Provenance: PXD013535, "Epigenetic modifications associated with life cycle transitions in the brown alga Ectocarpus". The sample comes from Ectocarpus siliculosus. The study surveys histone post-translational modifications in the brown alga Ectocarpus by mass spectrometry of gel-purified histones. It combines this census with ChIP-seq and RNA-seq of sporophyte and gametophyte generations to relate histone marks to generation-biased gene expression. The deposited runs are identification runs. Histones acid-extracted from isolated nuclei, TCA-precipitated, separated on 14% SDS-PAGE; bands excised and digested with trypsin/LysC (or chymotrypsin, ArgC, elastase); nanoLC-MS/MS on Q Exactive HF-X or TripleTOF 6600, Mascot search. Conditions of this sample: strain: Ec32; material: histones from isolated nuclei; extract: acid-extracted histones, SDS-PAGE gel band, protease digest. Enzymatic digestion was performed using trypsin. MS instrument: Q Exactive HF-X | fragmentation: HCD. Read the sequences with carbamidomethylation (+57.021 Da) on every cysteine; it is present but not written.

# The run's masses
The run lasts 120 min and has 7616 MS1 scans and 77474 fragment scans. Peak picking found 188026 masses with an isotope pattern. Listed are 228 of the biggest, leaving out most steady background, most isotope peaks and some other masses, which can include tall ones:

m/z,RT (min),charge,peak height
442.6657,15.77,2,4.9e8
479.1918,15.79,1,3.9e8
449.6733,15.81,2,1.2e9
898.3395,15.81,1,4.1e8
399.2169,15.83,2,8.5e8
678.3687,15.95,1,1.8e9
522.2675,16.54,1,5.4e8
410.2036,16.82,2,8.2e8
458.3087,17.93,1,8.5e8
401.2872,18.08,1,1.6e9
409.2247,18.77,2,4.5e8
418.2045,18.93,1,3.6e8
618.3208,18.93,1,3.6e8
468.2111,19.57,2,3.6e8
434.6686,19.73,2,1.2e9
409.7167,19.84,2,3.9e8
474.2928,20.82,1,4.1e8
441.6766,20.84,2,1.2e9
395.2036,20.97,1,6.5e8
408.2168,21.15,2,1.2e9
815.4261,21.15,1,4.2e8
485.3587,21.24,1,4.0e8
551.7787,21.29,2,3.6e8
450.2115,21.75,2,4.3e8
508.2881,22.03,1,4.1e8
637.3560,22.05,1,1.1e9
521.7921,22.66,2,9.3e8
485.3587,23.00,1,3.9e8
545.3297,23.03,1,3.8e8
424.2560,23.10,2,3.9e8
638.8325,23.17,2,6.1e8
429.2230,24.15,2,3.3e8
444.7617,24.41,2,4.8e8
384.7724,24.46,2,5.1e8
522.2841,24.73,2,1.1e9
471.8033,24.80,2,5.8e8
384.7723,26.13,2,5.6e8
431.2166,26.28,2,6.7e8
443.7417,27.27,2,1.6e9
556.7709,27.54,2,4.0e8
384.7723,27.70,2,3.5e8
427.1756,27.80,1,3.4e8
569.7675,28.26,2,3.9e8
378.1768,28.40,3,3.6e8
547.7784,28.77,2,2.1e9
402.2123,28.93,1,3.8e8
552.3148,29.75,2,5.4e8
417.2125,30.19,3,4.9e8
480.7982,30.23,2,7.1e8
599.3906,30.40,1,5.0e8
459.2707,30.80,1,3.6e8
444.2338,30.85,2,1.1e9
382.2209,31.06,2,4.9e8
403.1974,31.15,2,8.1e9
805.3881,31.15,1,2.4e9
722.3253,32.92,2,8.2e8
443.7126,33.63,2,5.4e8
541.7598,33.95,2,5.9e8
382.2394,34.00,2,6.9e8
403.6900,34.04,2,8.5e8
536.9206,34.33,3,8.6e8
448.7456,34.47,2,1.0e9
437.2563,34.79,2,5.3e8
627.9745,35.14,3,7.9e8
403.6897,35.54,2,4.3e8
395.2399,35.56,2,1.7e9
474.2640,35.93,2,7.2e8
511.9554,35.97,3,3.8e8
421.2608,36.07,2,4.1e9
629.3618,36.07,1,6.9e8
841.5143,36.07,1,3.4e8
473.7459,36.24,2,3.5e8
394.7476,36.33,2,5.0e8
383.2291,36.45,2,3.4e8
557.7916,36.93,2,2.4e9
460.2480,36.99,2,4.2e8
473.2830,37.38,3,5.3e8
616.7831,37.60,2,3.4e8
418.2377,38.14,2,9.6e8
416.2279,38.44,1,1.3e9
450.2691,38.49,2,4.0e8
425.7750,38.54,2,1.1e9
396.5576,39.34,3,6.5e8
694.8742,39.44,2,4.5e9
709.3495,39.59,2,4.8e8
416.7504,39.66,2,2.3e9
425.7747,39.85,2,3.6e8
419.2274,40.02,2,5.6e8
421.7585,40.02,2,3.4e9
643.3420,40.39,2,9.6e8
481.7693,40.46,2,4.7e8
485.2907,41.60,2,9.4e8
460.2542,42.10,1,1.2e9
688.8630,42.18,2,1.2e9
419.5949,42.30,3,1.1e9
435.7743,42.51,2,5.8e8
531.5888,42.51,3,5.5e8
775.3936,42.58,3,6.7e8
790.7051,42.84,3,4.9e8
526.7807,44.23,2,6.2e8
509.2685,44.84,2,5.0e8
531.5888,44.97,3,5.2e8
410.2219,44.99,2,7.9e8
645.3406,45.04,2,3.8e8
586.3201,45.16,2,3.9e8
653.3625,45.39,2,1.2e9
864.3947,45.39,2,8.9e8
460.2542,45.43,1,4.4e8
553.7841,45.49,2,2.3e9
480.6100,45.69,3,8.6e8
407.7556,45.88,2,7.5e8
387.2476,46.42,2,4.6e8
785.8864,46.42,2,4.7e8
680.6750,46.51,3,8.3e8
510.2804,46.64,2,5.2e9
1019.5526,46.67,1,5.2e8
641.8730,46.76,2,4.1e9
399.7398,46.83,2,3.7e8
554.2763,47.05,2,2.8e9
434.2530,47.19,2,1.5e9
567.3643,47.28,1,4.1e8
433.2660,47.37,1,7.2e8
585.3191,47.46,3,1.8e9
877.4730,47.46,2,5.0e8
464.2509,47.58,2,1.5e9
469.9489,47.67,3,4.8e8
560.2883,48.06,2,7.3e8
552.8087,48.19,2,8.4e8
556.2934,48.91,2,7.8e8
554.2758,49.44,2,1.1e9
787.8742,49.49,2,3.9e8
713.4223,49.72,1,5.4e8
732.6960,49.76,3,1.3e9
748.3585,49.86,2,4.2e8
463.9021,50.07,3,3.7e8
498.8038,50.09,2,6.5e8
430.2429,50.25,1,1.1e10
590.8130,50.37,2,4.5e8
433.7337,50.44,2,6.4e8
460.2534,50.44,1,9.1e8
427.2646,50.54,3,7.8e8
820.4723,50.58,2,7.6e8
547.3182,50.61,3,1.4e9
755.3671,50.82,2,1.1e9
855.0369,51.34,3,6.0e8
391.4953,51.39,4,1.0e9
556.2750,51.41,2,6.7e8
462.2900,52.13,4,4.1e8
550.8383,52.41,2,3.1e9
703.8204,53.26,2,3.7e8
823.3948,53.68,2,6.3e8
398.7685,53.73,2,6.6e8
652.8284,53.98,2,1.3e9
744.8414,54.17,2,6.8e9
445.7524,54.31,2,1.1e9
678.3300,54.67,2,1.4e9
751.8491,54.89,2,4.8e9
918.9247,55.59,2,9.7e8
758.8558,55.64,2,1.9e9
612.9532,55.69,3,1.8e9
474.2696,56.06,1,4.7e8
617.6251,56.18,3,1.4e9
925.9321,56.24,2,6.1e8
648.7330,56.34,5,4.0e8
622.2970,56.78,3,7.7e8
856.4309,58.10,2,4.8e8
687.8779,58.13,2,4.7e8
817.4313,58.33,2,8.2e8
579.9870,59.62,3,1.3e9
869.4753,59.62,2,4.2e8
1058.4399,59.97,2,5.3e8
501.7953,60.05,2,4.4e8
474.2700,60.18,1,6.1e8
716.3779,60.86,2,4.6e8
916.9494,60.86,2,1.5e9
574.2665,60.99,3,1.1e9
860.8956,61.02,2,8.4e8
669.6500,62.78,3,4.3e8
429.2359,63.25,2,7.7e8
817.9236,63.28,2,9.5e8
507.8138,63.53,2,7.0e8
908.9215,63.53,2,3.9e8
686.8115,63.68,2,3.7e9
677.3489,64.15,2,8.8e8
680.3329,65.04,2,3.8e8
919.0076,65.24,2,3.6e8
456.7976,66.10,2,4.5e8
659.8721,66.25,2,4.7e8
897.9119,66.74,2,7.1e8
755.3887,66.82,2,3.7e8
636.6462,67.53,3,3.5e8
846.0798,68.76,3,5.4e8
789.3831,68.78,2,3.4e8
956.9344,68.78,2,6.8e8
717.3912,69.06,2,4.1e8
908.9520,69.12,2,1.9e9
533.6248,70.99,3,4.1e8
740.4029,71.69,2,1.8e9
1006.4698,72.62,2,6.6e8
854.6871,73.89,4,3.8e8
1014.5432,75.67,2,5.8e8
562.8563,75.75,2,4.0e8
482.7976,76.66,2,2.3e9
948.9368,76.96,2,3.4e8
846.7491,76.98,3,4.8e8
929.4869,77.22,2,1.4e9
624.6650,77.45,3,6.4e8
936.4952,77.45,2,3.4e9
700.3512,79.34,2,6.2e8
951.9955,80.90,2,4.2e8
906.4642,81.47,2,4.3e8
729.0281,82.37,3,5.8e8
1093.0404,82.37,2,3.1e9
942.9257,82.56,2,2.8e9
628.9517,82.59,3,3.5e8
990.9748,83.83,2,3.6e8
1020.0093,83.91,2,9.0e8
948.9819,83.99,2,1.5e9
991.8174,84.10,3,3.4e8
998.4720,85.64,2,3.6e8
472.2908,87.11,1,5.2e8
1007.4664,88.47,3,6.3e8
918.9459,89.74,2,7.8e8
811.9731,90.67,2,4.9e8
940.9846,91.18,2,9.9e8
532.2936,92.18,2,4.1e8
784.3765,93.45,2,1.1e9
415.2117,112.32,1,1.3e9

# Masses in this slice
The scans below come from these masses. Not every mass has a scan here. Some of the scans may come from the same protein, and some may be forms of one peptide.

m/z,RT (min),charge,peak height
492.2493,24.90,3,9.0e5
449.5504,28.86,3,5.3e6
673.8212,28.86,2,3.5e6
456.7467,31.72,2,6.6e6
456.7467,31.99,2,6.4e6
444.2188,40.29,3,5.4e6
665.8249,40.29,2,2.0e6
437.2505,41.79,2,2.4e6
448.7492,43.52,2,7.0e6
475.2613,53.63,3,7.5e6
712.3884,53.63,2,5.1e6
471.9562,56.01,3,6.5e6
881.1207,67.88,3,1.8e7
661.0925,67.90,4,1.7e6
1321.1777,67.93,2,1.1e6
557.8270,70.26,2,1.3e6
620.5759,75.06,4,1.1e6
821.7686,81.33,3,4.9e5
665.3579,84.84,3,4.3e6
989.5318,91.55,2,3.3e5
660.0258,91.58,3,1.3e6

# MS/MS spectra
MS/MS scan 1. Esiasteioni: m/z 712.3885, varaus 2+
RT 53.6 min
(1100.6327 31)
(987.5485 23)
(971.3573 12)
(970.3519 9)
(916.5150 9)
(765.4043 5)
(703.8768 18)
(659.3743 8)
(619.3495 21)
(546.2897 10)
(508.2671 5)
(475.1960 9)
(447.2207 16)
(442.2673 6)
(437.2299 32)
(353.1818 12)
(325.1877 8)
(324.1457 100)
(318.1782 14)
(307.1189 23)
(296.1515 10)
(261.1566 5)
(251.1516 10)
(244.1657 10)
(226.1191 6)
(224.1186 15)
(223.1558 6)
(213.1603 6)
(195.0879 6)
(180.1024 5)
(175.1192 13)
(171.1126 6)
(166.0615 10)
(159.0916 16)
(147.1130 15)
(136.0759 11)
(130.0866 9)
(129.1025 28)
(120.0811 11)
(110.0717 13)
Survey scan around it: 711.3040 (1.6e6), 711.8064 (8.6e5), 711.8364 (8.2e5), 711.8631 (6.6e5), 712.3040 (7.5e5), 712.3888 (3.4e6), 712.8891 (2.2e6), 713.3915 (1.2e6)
Possible sequences:
1) WHLASAVLVEGNK	0.99
Source protein: ACT domain-containing protein (Esi_0019_0004, D8LH40)
Marked peaks: 147.1130: y1+, 261.1566: y2+, 318.1782: y3+, 447.2207: y4+, 546.2897: y5+, 659.3743: y6+, 916.5150: y9+, 987.5485: y10+, 1100.6327: y11+, 619.3495: y12++, 324.1457: b2+, 437.2299: b3+, 508.2671: b4+, 765.4043: b7+, 129.1025: y1-H2O+, 130.0866: y1-NH3+, 296.1515: a2+, 703.8768: precursor-NH3++, 171.1126: internal AV, 213.1603: internal VL, 223.1558: internal HL-CO, 251.1516: internal HL, 110.0717: Imm-H, 159.0916: Imm-W

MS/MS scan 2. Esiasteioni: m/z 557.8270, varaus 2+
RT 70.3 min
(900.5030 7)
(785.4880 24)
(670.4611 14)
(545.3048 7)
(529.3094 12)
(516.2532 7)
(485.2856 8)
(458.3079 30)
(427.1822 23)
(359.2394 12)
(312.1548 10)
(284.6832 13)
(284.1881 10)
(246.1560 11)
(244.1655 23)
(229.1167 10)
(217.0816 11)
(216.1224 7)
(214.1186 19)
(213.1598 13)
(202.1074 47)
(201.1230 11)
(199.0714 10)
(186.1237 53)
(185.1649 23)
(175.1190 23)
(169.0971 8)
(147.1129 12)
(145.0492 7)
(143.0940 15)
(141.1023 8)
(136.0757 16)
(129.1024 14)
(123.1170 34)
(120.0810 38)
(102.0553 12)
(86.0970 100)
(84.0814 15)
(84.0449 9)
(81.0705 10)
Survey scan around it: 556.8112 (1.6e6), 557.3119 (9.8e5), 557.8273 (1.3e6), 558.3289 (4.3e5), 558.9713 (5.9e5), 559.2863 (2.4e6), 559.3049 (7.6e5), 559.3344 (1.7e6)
Possible sequences:
1) ESIDLVVLAR	0.99
Source protein: ACT domain-containing protein (Esi_0019_0004, D8LH40)
Marked peaks: 175.1190: y1+, 246.1560: y2+, 359.2394: y3+, 458.3079: y4+, 670.4611: y6+, 785.4880: y7+, 217.0816: b2+, 199.0714: b2-H2O+, 312.1548: b3-H2O+, 427.1822: b4-H2O+, 102.0553: a1+, 84.0449: Imm-E-H2O, 86.0970: Imm-L/I

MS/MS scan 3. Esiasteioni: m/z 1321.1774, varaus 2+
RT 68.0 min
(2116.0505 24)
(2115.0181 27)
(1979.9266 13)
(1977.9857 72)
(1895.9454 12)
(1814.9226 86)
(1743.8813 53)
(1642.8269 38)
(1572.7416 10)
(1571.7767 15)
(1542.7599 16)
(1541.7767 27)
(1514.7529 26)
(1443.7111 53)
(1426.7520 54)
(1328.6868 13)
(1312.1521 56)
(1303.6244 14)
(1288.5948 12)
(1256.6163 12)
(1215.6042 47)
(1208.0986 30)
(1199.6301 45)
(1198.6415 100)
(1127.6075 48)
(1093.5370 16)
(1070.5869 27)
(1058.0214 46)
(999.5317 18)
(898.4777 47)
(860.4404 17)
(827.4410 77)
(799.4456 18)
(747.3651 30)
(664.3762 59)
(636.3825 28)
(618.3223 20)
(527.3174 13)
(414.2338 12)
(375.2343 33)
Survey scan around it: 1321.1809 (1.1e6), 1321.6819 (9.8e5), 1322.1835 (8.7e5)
Possible sequences:
1) IIGATAHYATTDLDAGPIIEQDVTR	0.99
Source protein: ACT domain-containing protein (Esi_0019_0004, D8LH40)
Marked peaks: 375.2343: y3+, 618.3223: y5+, 747.3651: y6+, 860.4404: y7+, 1070.5869: y9+, 1127.6075: y10+, 1198.6415: y11+, 1426.7520: y13+, 1541.7767: y14+, 1642.8269: y15+, 1743.8813: y16+, 1814.9226: y17+, 1977.9857: y18+, 2115.0181: y19+, 1058.0214: y19++, 1093.5370: y20++, 1208.0986: y23++, 527.3174: b6+, 664.3762: b7+, 827.4410: b8+, 898.4777: b9+, 999.5317: b10+, 1215.6042: b12+, 1328.6868: b13+, 1443.7111: b14+, 1514.7529: b15+, 1571.7767: b16+, 636.3825: a7+, 799.4456: a8+, 1312.1521: precursor-H2O++

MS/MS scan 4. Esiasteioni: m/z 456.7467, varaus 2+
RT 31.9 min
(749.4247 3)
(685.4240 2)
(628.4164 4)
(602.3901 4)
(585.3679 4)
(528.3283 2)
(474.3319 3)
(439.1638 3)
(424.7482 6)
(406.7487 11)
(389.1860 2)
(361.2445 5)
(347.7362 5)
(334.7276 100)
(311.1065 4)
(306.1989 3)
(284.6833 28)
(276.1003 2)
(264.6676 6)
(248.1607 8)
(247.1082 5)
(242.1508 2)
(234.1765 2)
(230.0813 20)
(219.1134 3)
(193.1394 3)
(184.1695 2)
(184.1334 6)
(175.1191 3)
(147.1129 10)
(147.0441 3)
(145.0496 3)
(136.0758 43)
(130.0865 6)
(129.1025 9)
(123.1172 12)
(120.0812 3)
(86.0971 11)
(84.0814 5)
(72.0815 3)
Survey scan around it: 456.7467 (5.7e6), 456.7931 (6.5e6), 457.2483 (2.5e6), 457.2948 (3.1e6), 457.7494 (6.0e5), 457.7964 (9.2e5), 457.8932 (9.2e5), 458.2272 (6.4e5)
Possible sequences:
1) YM[Oxidation]QILTK	0.99
Source protein: ACT domain-containing protein (Esi_0019_0004, D8LH40)
Marked peaks: 147.1129: y1+, 248.1607: y2+, 361.2445: y3+, 474.3319: y4+, 602.3901: y5+, 749.4247: y6+, 311.1065: b2+, 439.1638: b3+, 129.1025: y1-H2O+, 130.0865: y1-NH3+, 585.3679: y5-NH3+, 685.4240: y6-CH4SO+, 247.1082: b2-CH4SO+, 424.7482: precursor-CH4SO++, 389.1860: internal M[Oxidation]QI, 84.0814: Imm-K-NH3, 86.0971: Imm-L/I, 136.0758: Imm-Y

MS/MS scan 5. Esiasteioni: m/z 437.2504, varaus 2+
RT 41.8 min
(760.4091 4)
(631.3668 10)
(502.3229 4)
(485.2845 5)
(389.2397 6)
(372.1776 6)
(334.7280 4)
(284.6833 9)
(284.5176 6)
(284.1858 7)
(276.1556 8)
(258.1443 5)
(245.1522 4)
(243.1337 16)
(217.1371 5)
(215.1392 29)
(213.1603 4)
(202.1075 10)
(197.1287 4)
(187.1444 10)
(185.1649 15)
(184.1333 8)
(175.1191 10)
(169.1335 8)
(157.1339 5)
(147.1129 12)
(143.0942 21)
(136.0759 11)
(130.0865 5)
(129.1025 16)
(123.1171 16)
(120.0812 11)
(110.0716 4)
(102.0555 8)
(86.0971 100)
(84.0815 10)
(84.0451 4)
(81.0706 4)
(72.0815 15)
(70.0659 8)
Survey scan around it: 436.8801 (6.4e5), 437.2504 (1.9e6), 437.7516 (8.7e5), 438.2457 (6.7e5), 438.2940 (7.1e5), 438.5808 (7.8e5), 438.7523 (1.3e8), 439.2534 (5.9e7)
Possible sequences:
1) IEEILEK	0.70
2) LEELLEK	0.30
Mass alone cannot separate the I and L versions.
Source protein: ACT domain-containing protein (Esi_0019_0004, D8LH40)
Marked peaks for the leading candidate: 147.1129: y1+, 276.1556: y2+, 389.2397: y3+, 502.3229: y4+, 631.3668: y5+, 760.4091: y6+, 243.1337: b2+, 372.1776: b3+, 129.1025: y1-H2O+, 130.0865: y1-NH3+, 258.1443: y2-H2O+, 215.1392: a2+, 84.0451: Imm-E-H2O, 84.0815: Imm-K-NH3, 86.0971: Imm-L/I, 102.0555: Imm-E

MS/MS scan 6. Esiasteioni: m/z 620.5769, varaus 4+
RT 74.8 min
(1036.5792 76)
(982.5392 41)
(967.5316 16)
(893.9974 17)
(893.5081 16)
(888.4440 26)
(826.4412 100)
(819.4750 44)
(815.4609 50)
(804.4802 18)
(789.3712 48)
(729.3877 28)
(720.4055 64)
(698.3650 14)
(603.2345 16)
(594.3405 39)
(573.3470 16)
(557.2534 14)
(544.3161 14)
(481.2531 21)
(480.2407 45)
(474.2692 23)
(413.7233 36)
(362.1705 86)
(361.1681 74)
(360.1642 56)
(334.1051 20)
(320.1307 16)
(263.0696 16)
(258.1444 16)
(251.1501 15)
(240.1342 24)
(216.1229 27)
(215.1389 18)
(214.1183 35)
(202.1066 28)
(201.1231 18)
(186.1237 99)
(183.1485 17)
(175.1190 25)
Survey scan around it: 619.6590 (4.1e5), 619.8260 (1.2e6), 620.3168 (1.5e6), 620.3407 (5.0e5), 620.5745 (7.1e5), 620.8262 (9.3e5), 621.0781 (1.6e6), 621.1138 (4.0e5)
Possible sequences:
1) NVADM[Oxidation]FGVPFVHLPIPPKDQGGK	0.90
Source protein: ACT domain-containing protein (Esi_0019_0004, D8LH40)
Marked peaks: 729.3877: y7+, 826.4412: y8+, 413.7233: y8++, 1036.5792: y10+, 815.4609: y15++, 893.5081: y17++, 214.1183: b2+, 186.1237: a2+, 334.1051: internal ADM[Oxidation], 481.2531: internal PFVH, 594.3405: internal PFVHL

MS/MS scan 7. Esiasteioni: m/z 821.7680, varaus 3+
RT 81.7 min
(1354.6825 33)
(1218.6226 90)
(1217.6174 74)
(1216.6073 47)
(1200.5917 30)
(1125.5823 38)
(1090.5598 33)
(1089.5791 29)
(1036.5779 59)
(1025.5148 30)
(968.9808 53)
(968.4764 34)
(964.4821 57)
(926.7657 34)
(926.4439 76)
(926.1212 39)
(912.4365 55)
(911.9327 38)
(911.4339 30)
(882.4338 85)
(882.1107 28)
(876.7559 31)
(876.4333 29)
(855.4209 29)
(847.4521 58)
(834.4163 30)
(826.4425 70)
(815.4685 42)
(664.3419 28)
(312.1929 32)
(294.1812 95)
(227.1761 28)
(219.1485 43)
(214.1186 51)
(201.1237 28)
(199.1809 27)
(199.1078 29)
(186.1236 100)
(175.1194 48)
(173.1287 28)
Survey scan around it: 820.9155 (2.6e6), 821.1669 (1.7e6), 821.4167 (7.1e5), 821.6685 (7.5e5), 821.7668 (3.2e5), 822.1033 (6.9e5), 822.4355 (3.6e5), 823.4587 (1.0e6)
Against scan 6, the neutral mass is about 16.00 Da lighter. Shared peaks include scan 6's b2+, y8+ and y10+.
Possible sequences:
1) NVADMFGVPFVHLPIPPKDQGGK	0.60
Source protein: ACT domain-containing protein (Esi_0019_0004, D8LH40), if the peptide is right
Marked peaks: 826.4425: y8+, 1036.5779: y10+, 1125.5823: y21++, 214.1186: b2+, 186.1236: a2+

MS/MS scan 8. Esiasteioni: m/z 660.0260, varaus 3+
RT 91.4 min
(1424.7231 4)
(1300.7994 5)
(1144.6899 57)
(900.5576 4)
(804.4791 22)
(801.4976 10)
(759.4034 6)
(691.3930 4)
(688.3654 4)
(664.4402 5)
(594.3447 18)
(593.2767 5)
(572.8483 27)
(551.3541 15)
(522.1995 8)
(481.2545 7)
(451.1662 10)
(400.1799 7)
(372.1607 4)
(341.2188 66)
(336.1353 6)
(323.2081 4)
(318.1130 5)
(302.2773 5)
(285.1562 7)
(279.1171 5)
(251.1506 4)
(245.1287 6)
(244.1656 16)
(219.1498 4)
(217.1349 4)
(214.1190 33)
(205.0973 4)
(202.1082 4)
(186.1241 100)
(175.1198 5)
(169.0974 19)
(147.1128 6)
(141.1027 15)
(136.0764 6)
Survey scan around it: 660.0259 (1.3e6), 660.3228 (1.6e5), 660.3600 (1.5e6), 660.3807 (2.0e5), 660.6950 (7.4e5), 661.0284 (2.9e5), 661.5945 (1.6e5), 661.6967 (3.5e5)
Possible sequences:
1) NVADMFGVPFVHLPIPPK	0.99
Source protein: ACT domain-containing protein (Esi_0019_0004, D8LH40)
Marked peaks: 147.1128: y1+, 244.1656: y2+, 341.2188: y3+, 551.3541: y5+, 664.4402: y6+, 801.4976: y7+, 1144.6899: y10+, 572.8483: y10++, 214.1190: b2+, 285.1562: b3+, 400.1799: b4+, 323.2081: y3-H2O+, 186.1241: a2+, 205.0973: internal FG, 217.1349: internal PF-CO, 245.1287: internal PF, 251.1506: internal HL, 279.1171: internal MF, 318.1130: internal ADM, 336.1353: internal MFG, 451.1662: internal DMFG, 481.2545: internal PFVH, 594.3447: internal PFVHL, 691.3930: internal PFVHLP

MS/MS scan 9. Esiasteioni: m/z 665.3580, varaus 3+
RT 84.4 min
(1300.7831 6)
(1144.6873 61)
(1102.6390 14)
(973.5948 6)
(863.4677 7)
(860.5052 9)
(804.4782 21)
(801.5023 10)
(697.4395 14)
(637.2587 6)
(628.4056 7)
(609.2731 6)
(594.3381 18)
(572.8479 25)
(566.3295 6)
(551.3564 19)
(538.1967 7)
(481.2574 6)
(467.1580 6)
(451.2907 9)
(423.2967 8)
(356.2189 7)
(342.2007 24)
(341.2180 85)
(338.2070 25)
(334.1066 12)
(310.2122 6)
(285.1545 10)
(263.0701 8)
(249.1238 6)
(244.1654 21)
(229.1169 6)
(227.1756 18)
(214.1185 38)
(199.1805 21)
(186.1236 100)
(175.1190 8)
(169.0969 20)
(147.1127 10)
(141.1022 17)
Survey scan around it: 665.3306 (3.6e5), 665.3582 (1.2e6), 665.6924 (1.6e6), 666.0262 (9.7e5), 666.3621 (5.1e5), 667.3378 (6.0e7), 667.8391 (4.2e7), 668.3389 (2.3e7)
Relative to scan 8, the neutral mass is about 16.00 Da heavier. The peaks in common include scan 8's b3+, y1+, y2+, y3+, y5+, y7+, y10+ and y10++.
Possible sequences:
1) NVADM[Oxidation]FGVPFVHLPIPPK	0.99
Source protein: ACT domain-containing protein (Esi_0019_0004, D8LH40)
Marked peaks: 147.1127: y1+, 244.1654: y2+, 341.2180: y3+, 551.3564: y5+, 801.5023: y7+, 1144.6873: y10+, 572.8479: y10++, 1300.7831: y12+, 214.1185: b2+, 285.1545: b3+, 186.1236: a2+, 263.0701: internal DM[Oxidation], 334.1066: internal ADM[Oxidation], 467.1580: internal DM[Oxidation]FG, 481.2574: internal PFVH, 594.3381: internal PFVHL

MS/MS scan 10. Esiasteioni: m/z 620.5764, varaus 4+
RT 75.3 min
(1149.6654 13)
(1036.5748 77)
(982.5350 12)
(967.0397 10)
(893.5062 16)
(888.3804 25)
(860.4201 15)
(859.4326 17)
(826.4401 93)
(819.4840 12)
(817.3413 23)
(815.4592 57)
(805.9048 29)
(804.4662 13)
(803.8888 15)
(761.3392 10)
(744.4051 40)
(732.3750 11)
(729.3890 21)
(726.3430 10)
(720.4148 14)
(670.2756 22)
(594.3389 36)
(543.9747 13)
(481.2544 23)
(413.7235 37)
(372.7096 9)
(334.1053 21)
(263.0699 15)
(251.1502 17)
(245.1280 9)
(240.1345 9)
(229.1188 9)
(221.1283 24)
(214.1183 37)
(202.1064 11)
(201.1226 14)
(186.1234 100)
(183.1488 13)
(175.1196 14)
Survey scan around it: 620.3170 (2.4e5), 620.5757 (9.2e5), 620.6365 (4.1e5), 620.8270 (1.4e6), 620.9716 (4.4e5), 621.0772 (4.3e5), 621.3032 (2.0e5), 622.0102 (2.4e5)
Same precursor as scan 6 and at about the same time. Shared peaks include that scan's b2+, y7+, y8+, y8++, y10+, y15++ and y17++.
Possible sequences:
1) NVADM[Oxidation]FGVPFVHLPIPPKDQGGK	0.90
Source protein: ACT domain-containing protein (Esi_0019_0004, D8LH40)
Marked peaks: 729.3890: y7+, 826.4401: y8+, 413.7235: y8++, 1036.5748: y10+, 1149.6654: y11+, 815.4592: y15++, 543.9747: y15+++, 893.5062: y17++, 967.0397: y18++, 732.3750: y20+++, 214.1183: b2+, 186.1234: a2+, 245.1280: internal PF, 251.1502: internal HL, 263.0699: internal DM[Oxidation], 334.1053: internal ADM[Oxidation], 481.2544: internal PFVH, 594.3389: internal PFVHL
Probable second peptide in the scan: DREPGDFALDPLNLCK [z=3] - 670.2756: b6+, 744.4051: y6+, 817.3413: b7+, 859.4326: y7+, 888.3804: b8+

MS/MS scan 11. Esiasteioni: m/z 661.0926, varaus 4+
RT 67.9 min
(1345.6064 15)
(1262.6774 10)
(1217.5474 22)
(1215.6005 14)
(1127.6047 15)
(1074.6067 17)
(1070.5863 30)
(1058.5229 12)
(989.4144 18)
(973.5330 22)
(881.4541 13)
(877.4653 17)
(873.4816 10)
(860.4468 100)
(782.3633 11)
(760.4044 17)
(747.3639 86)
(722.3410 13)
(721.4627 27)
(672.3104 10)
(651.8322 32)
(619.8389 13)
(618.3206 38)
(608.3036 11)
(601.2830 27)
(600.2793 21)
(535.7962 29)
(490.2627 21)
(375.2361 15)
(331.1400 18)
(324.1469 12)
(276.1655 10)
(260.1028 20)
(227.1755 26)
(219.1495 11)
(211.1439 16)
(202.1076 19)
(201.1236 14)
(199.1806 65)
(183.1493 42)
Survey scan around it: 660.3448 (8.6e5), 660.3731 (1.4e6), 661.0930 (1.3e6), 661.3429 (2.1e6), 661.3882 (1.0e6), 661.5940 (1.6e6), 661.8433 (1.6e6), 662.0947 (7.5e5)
Same neutral mass as scan 3, in a different charge state and at about the same time. The peaks in common include that scan's b12+, y3+, y5+, y6+, y7+, y9+ and y10+.
Possible sequences:
1) IIGATAHYATTDLDAGPIIEQDVTR	0.90
Source protein: ACT domain-containing protein (Esi_0019_0004, D8LH40)
Marked peaks: 276.1655: y2+, 375.2361: y3+, 490.2627: y4+, 618.3206: y5+, 747.3639: y6+, 860.4468: y7+, 973.5330: y8+, 1070.5863: y9+, 535.7962: y9++, 1127.6047: y10+, 227.1755: b2+, 1215.6005: b12+, 608.3036: b12++, 199.1806: a2+, 183.1493: internal PI-CO, 201.1236: internal VT, 211.1439: internal PI

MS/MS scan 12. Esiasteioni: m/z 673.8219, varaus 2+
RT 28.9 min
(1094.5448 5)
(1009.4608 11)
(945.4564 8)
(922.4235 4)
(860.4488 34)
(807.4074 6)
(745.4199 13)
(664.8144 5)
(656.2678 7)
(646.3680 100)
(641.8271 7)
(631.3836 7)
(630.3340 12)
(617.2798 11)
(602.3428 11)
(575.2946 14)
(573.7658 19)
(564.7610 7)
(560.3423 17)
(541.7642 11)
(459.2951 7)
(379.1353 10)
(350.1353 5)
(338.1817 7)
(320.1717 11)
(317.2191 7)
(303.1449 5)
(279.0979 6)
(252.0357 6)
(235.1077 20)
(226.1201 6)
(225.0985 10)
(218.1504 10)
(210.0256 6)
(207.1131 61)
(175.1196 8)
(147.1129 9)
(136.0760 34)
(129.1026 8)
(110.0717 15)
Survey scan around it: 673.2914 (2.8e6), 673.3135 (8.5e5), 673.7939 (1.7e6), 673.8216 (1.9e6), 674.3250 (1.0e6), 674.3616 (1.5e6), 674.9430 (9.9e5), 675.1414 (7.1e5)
Possible sequences:
1) ISHSDSVADM[Oxidation]IR	0.99
Source protein: ACT domain-containing protein (Esi_0019_0004, D8LH40)
Marked peaks: 175.1196: y1+, 807.4074: y7+, 922.4235: y8+, 1009.4608: y9+, 573.7658: y10++, 617.2798: y11++, 338.1817: b3+, 541.7642: y10-CH4SO++, 564.7610: y10-H2O++, 320.1717: b3-H2O+, 641.8271: precursor-CH4SO++, 664.8144: precursor-H2O++, 110.0717: Imm-H

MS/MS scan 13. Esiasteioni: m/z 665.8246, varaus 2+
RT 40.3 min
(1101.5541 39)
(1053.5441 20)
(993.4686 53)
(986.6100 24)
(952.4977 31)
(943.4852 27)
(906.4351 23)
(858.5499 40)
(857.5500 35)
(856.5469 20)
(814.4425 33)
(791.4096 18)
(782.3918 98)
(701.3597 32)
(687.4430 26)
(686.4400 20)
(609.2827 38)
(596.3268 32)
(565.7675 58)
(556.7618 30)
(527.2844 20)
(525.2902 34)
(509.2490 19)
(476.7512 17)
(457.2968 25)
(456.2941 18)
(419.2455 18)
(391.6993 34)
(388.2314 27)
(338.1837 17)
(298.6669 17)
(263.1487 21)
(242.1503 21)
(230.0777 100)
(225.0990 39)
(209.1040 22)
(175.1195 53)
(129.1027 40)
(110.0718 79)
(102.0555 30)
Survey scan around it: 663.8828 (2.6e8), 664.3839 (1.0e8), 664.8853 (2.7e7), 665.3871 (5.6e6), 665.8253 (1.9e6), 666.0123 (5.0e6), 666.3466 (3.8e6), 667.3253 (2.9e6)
Against scan 12, the neutral mass is about 15.99 Da lighter. Recurring here: scan 12's b3+ and y1+. Moved by the same mass, divided by the ion's charge: that scan's y7+ to 791.4096, y8+ to 906.4351, y9+ to 993.4686, y10++ to 565.7675, y11++ to 609.2827.
Possible sequences:
1) ISHSDSVADMIR	0.99
Source protein: ACT domain-containing protein (Esi_0019_0004, D8LH40)
Marked peaks: 175.1195: y1+, 419.2455: y3+, 791.4096: y7+, 906.4351: y8+, 993.4686: y9+, 565.7675: y10++, 609.2827: y11++, 338.1837: b3+, 556.7618: y10-H2O++, 110.0718: Imm-H
Probable second peptide in the scan: RQLESSLETGIGEAHAAAR [z=3] - 388.2314: y4+, 525.2902: y5+, 596.3268: y6+, 701.3597: b6+, 782.3918: y8+, 814.4425: b7+, 943.4852: b8+, 952.4977: y10+, 1053.5441: y11+, 1101.5541: b10+

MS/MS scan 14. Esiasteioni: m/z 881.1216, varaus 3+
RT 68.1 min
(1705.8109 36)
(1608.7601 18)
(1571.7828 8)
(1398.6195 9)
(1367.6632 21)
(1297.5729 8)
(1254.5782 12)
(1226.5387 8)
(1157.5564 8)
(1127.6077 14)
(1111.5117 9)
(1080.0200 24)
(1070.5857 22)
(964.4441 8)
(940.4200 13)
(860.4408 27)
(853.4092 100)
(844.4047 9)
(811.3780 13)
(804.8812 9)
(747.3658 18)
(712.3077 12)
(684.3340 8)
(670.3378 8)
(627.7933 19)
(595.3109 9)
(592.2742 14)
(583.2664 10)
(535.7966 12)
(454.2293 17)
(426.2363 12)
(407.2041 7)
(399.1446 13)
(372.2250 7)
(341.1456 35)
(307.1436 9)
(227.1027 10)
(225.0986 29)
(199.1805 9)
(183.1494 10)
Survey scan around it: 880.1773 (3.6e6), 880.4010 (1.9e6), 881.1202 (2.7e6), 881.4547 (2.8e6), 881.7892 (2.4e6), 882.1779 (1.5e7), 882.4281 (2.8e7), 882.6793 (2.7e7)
The same neutral mass as scan 11, at another charge and at about the same time. Recurring here: scan 11's y6+, y7+, y9+, y9++ and y10+.
Possible sequences:
1) IIGATAHYATTDLDAGPIIEQDVTR	0.60
Source protein: ACT domain-containing protein (Esi_0019_0004, D8LH40), if the peptide is right
Marked peaks: 747.3658: y6+, 860.4408: y7+, 1070.5857: y9+, 535.7966: y9++, 1127.6077: y10+, 1571.7828: b16+, 199.1805: a2+

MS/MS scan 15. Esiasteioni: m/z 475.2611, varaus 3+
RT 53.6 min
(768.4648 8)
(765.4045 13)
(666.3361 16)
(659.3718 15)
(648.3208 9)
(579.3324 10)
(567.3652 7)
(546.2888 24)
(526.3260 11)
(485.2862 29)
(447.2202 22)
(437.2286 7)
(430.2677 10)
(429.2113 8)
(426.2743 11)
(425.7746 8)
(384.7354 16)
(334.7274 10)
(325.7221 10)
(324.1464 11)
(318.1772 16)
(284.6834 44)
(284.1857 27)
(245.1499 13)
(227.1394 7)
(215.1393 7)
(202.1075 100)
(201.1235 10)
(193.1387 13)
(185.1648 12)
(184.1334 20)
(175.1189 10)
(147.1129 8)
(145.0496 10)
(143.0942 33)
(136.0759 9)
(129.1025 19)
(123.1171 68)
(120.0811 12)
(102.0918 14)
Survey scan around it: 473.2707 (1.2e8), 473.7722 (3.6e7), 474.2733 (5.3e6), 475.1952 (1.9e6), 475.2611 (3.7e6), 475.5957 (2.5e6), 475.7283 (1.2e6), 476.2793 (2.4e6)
Same neutral mass as scan 1, at another charge and at about the same time. Recurring here: scan 1's b2+, b3+, b7+, y1+, y3+, y4+, y5+ and y6+.
Possible sequences:
1) WHLASAVLVEGNK	0.99
Source protein: ACT domain-containing protein (Esi_0019_0004, D8LH40)
Marked peaks: 147.1129: y1+, 318.1772: y3+, 447.2202: y4+, 546.2888: y5+, 659.3718: y6+, 324.1464: b2+, 437.2286: b3+, 666.3361: b6+, 765.4045: b7+, 129.1025: y1-H2O+, 429.2113: y4-H2O+, 648.3208: b6-H2O+

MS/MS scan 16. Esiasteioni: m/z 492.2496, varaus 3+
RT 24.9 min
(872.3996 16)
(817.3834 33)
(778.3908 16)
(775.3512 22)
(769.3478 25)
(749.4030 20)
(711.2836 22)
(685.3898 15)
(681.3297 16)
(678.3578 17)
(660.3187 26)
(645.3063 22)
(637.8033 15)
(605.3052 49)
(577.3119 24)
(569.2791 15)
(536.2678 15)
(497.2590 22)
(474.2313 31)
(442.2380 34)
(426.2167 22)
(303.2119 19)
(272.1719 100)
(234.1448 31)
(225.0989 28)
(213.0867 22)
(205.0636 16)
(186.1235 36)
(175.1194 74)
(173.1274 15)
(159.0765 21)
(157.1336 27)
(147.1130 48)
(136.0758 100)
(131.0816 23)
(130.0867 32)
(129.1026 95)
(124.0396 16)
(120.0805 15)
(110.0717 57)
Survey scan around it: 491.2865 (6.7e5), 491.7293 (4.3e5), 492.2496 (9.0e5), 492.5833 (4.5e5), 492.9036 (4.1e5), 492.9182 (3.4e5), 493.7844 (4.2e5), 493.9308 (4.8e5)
Against scan 12, the neutral mass is about 128.10 Da heavier. Moved by the same mass, divided by the ion's charge: scan 12's y1+ to 303.2119 (y2+ here), y10++ to 637.8033 (y11++ here), y11++ to 681.3297 (y12++ here).
Possible sequences:
1) ISHSDSVADM[Oxidation]IRK	0.99
Source protein: ACT domain-containing protein (Esi_0019_0004, D8LH40)
Marked peaks: 147.1130: y1+, 303.2119: y2+, 678.3578: y5+, 749.4030: y6+, 569.2791: y10++, 637.8033: y11++, 681.3297: y12++, 129.1026: y1-H2O+, 130.0867: y1-NH3+, 173.1274: a2+, 110.0717: Imm-H
Probable second peptide in the scan: GREVYPDYANHR [z=3] - 175.1194: y1+, 426.2167: y3+, 442.2380: b4+, 497.2590: y4+, 605.3052: b5+, 660.3187: y5+, 817.3834: b7+, 872.3996: y7+

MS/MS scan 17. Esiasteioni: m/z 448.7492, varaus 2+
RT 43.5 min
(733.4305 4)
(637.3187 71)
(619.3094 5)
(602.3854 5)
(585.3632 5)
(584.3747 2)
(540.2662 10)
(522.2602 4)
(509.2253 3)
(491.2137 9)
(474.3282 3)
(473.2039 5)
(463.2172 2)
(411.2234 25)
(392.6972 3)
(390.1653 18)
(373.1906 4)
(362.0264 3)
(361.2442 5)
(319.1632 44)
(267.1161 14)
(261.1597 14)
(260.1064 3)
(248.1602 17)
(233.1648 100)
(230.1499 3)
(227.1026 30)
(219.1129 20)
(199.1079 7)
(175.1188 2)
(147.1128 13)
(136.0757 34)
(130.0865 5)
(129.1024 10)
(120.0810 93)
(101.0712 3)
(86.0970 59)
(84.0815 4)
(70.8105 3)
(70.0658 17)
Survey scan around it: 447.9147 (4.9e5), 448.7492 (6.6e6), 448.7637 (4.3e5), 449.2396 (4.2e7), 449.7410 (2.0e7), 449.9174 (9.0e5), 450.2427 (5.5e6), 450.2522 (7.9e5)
Compared with scan 4, the neutral mass is about 16.00 Da lighter. Shared peaks include that scan's y1+, y2+, y3+, y4+ and y5+. Moved by the same mass: that scan's y6+ to 733.4305.
Possible sequences:
1) YMQILTK	0.99
Source protein: ACT domain-containing protein (Esi_0019_0004, D8LH40)
Marked peaks: 147.1128: y1+, 248.1602: y2+, 361.2442: y3+, 474.3282: y4+, 602.3854: y5+, 733.4305: y6+, 129.1024: y1-H2O+, 130.0865: y1-NH3+, 230.1499: y2-H2O+, 584.3747: y5-H2O+, 585.3632: y5-NH3+, 267.1161: a2+, 373.1906: internal MQI, 84.0815: Imm-K-NH3, 86.0970: Imm-L/I, 101.0712: Imm-Q, 136.0757: Imm-Y

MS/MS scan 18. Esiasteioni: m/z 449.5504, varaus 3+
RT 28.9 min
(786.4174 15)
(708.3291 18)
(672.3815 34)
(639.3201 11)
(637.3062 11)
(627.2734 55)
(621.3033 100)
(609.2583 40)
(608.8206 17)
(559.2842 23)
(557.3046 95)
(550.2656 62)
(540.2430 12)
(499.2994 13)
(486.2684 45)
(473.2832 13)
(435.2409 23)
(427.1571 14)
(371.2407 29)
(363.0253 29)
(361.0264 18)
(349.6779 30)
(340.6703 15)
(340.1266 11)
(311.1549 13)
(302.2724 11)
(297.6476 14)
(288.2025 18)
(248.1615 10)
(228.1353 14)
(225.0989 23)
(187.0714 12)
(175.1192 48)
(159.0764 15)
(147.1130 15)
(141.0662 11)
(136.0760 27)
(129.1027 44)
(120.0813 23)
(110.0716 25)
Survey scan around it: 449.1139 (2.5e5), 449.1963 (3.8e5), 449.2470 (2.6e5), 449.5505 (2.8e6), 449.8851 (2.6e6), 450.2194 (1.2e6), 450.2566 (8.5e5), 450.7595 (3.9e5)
Against scan 16, this peptide measures about 128.10 Da lighter. Shifted by that mass: that scan's y2+ to 175.1192 (y1+ here), y5+ to 550.2656 (y4+ here), y6+ to 621.3033 (y5+ here).
Possible sequences:
1) ISHSDSVADM[Oxidation]IR	0.99
Source protein: ACT domain-containing protein (Esi_0019_0004, D8LH40)
Marked peaks: 175.1192: y1+, 288.2025: y2+, 435.2409: y3+, 550.2656: y4+, 621.3033: y5+, 311.1549: y5++, 540.2430: b5+, 627.2734: b6+, 371.2407: y3-CH4SO+, 486.2684: y4-CH4SO+, 557.3046: y5-CH4SO+, 609.2583: b6-H2O+, 708.3291: b7-H2O+, 340.1266: internal HSD, 427.1571: internal SHSD, 110.0716: Imm-H

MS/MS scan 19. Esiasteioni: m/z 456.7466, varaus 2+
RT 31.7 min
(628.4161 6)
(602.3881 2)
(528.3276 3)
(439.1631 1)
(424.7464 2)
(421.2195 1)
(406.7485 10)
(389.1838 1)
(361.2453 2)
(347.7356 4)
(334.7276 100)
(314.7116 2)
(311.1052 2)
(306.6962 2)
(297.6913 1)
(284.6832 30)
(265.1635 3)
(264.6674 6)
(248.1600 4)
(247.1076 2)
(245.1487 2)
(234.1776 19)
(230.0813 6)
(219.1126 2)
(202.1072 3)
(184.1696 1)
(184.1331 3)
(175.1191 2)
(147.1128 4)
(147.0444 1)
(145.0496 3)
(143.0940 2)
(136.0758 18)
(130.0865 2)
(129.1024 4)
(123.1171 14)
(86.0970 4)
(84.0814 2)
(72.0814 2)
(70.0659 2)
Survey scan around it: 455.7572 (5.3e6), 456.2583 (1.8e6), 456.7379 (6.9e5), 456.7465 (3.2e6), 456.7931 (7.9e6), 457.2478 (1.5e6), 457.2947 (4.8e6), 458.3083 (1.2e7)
Same precursor as scan 4 and at about the same time. Shared peaks include scan 4's b2+, b3+, y1+, y2+, y3+ and y5+.
Possible sequences:
1) YM[Oxidation]QILTK	0.90
Source protein: ACT domain-containing protein (Esi_0019_0004, D8LH40)
Marked peaks: 147.1128: y1+, 248.1600: y2+, 361.2453: y3+, 602.3881: y5+, 311.1052: b2+, 439.1631: b3+, 129.1024: y1-H2O+, 130.0865: y1-NH3+, 247.1076: b2-CH4SO+, 424.7464: precursor-CH4SO++, 84.0814: Imm-K-NH3, 86.0970: Imm-L/I, 136.0758: Imm-Y

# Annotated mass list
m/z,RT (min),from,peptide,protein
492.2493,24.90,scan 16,ISHSDSVADM[Oxidation]IRK,ACT domain-containing protein (D8LH40)
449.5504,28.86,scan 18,ISHSDSVADM[Oxidation]IR,ACT domain-containing protein (D8LH40)
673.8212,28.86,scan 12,ISHSDSVADM[Oxidation]IR,ACT domain-containing protein (D8LH40)
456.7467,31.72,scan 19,YM[Oxidation]QILTK,ACT domain-containing protein (D8LH40)
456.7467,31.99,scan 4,YM[Oxidation]QILTK,ACT domain-containing protein (D8LH40)
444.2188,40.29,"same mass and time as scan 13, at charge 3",ISHSDSVADMIR,ACT domain-containing protein (D8LH40)
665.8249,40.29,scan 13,ISHSDSVADMIR,ACT domain-containing protein (D8LH40)
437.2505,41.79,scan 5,IEEILEK (I or L uncertain),ACT domain-containing protein (D8LH40)
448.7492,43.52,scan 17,YMQILTK,ACT domain-containing protein (D8LH40)
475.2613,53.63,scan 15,WHLASAVLVEGNK,ACT domain-containing protein (D8LH40)
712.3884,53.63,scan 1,WHLASAVLVEGNK,ACT domain-containing protein (D8LH40)
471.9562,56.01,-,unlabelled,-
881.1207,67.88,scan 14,IIGATAHYATTDLDAGPIIEQDVTR (uncertain),"ACT domain-containing protein (D8LH40), if the peptide is right"
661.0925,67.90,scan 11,IIGATAHYATTDLDAGPIIEQDVTR,ACT domain-containing protein (D8LH40)
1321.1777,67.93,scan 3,IIGATAHYATTDLDAGPIIEQDVTR,ACT domain-containing protein (D8LH40)
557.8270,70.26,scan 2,ESIDLVVLAR,ACT domain-containing protein (D8LH40)
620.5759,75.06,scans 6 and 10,NVADM[Oxidation]FGVPFVHLPIPPKDQGGK,ACT domain-containing protein (D8LH40)
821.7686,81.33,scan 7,NVADMFGVPFVHLPIPPKDQGGK (uncertain),"ACT domain-containing protein (D8LH40), if the peptide is right"
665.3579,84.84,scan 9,NVADM[Oxidation]FGVPFVHLPIPPK,ACT domain-containing protein (D8LH40)
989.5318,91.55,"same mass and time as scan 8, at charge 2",NVADMFGVPFVHLPIPPK,ACT domain-containing protein (D8LH40)
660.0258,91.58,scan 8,NVADMFGVPFVHLPIPPK,ACT domain-containing protein (D8LH40)

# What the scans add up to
- Scans 1, 2, 3, 4, 5, 6, 8, 9, 10, 11, 12, 13, 15, 16, 17, 18 and 19: 9 peptides of ACT domain-containing protein (Esi_0019_0004, D8LH40). These scans cover residues 180-202, 209-232, 269-306 and 321-333 of its 339 residues. Scans 7 and 14 may belong here too.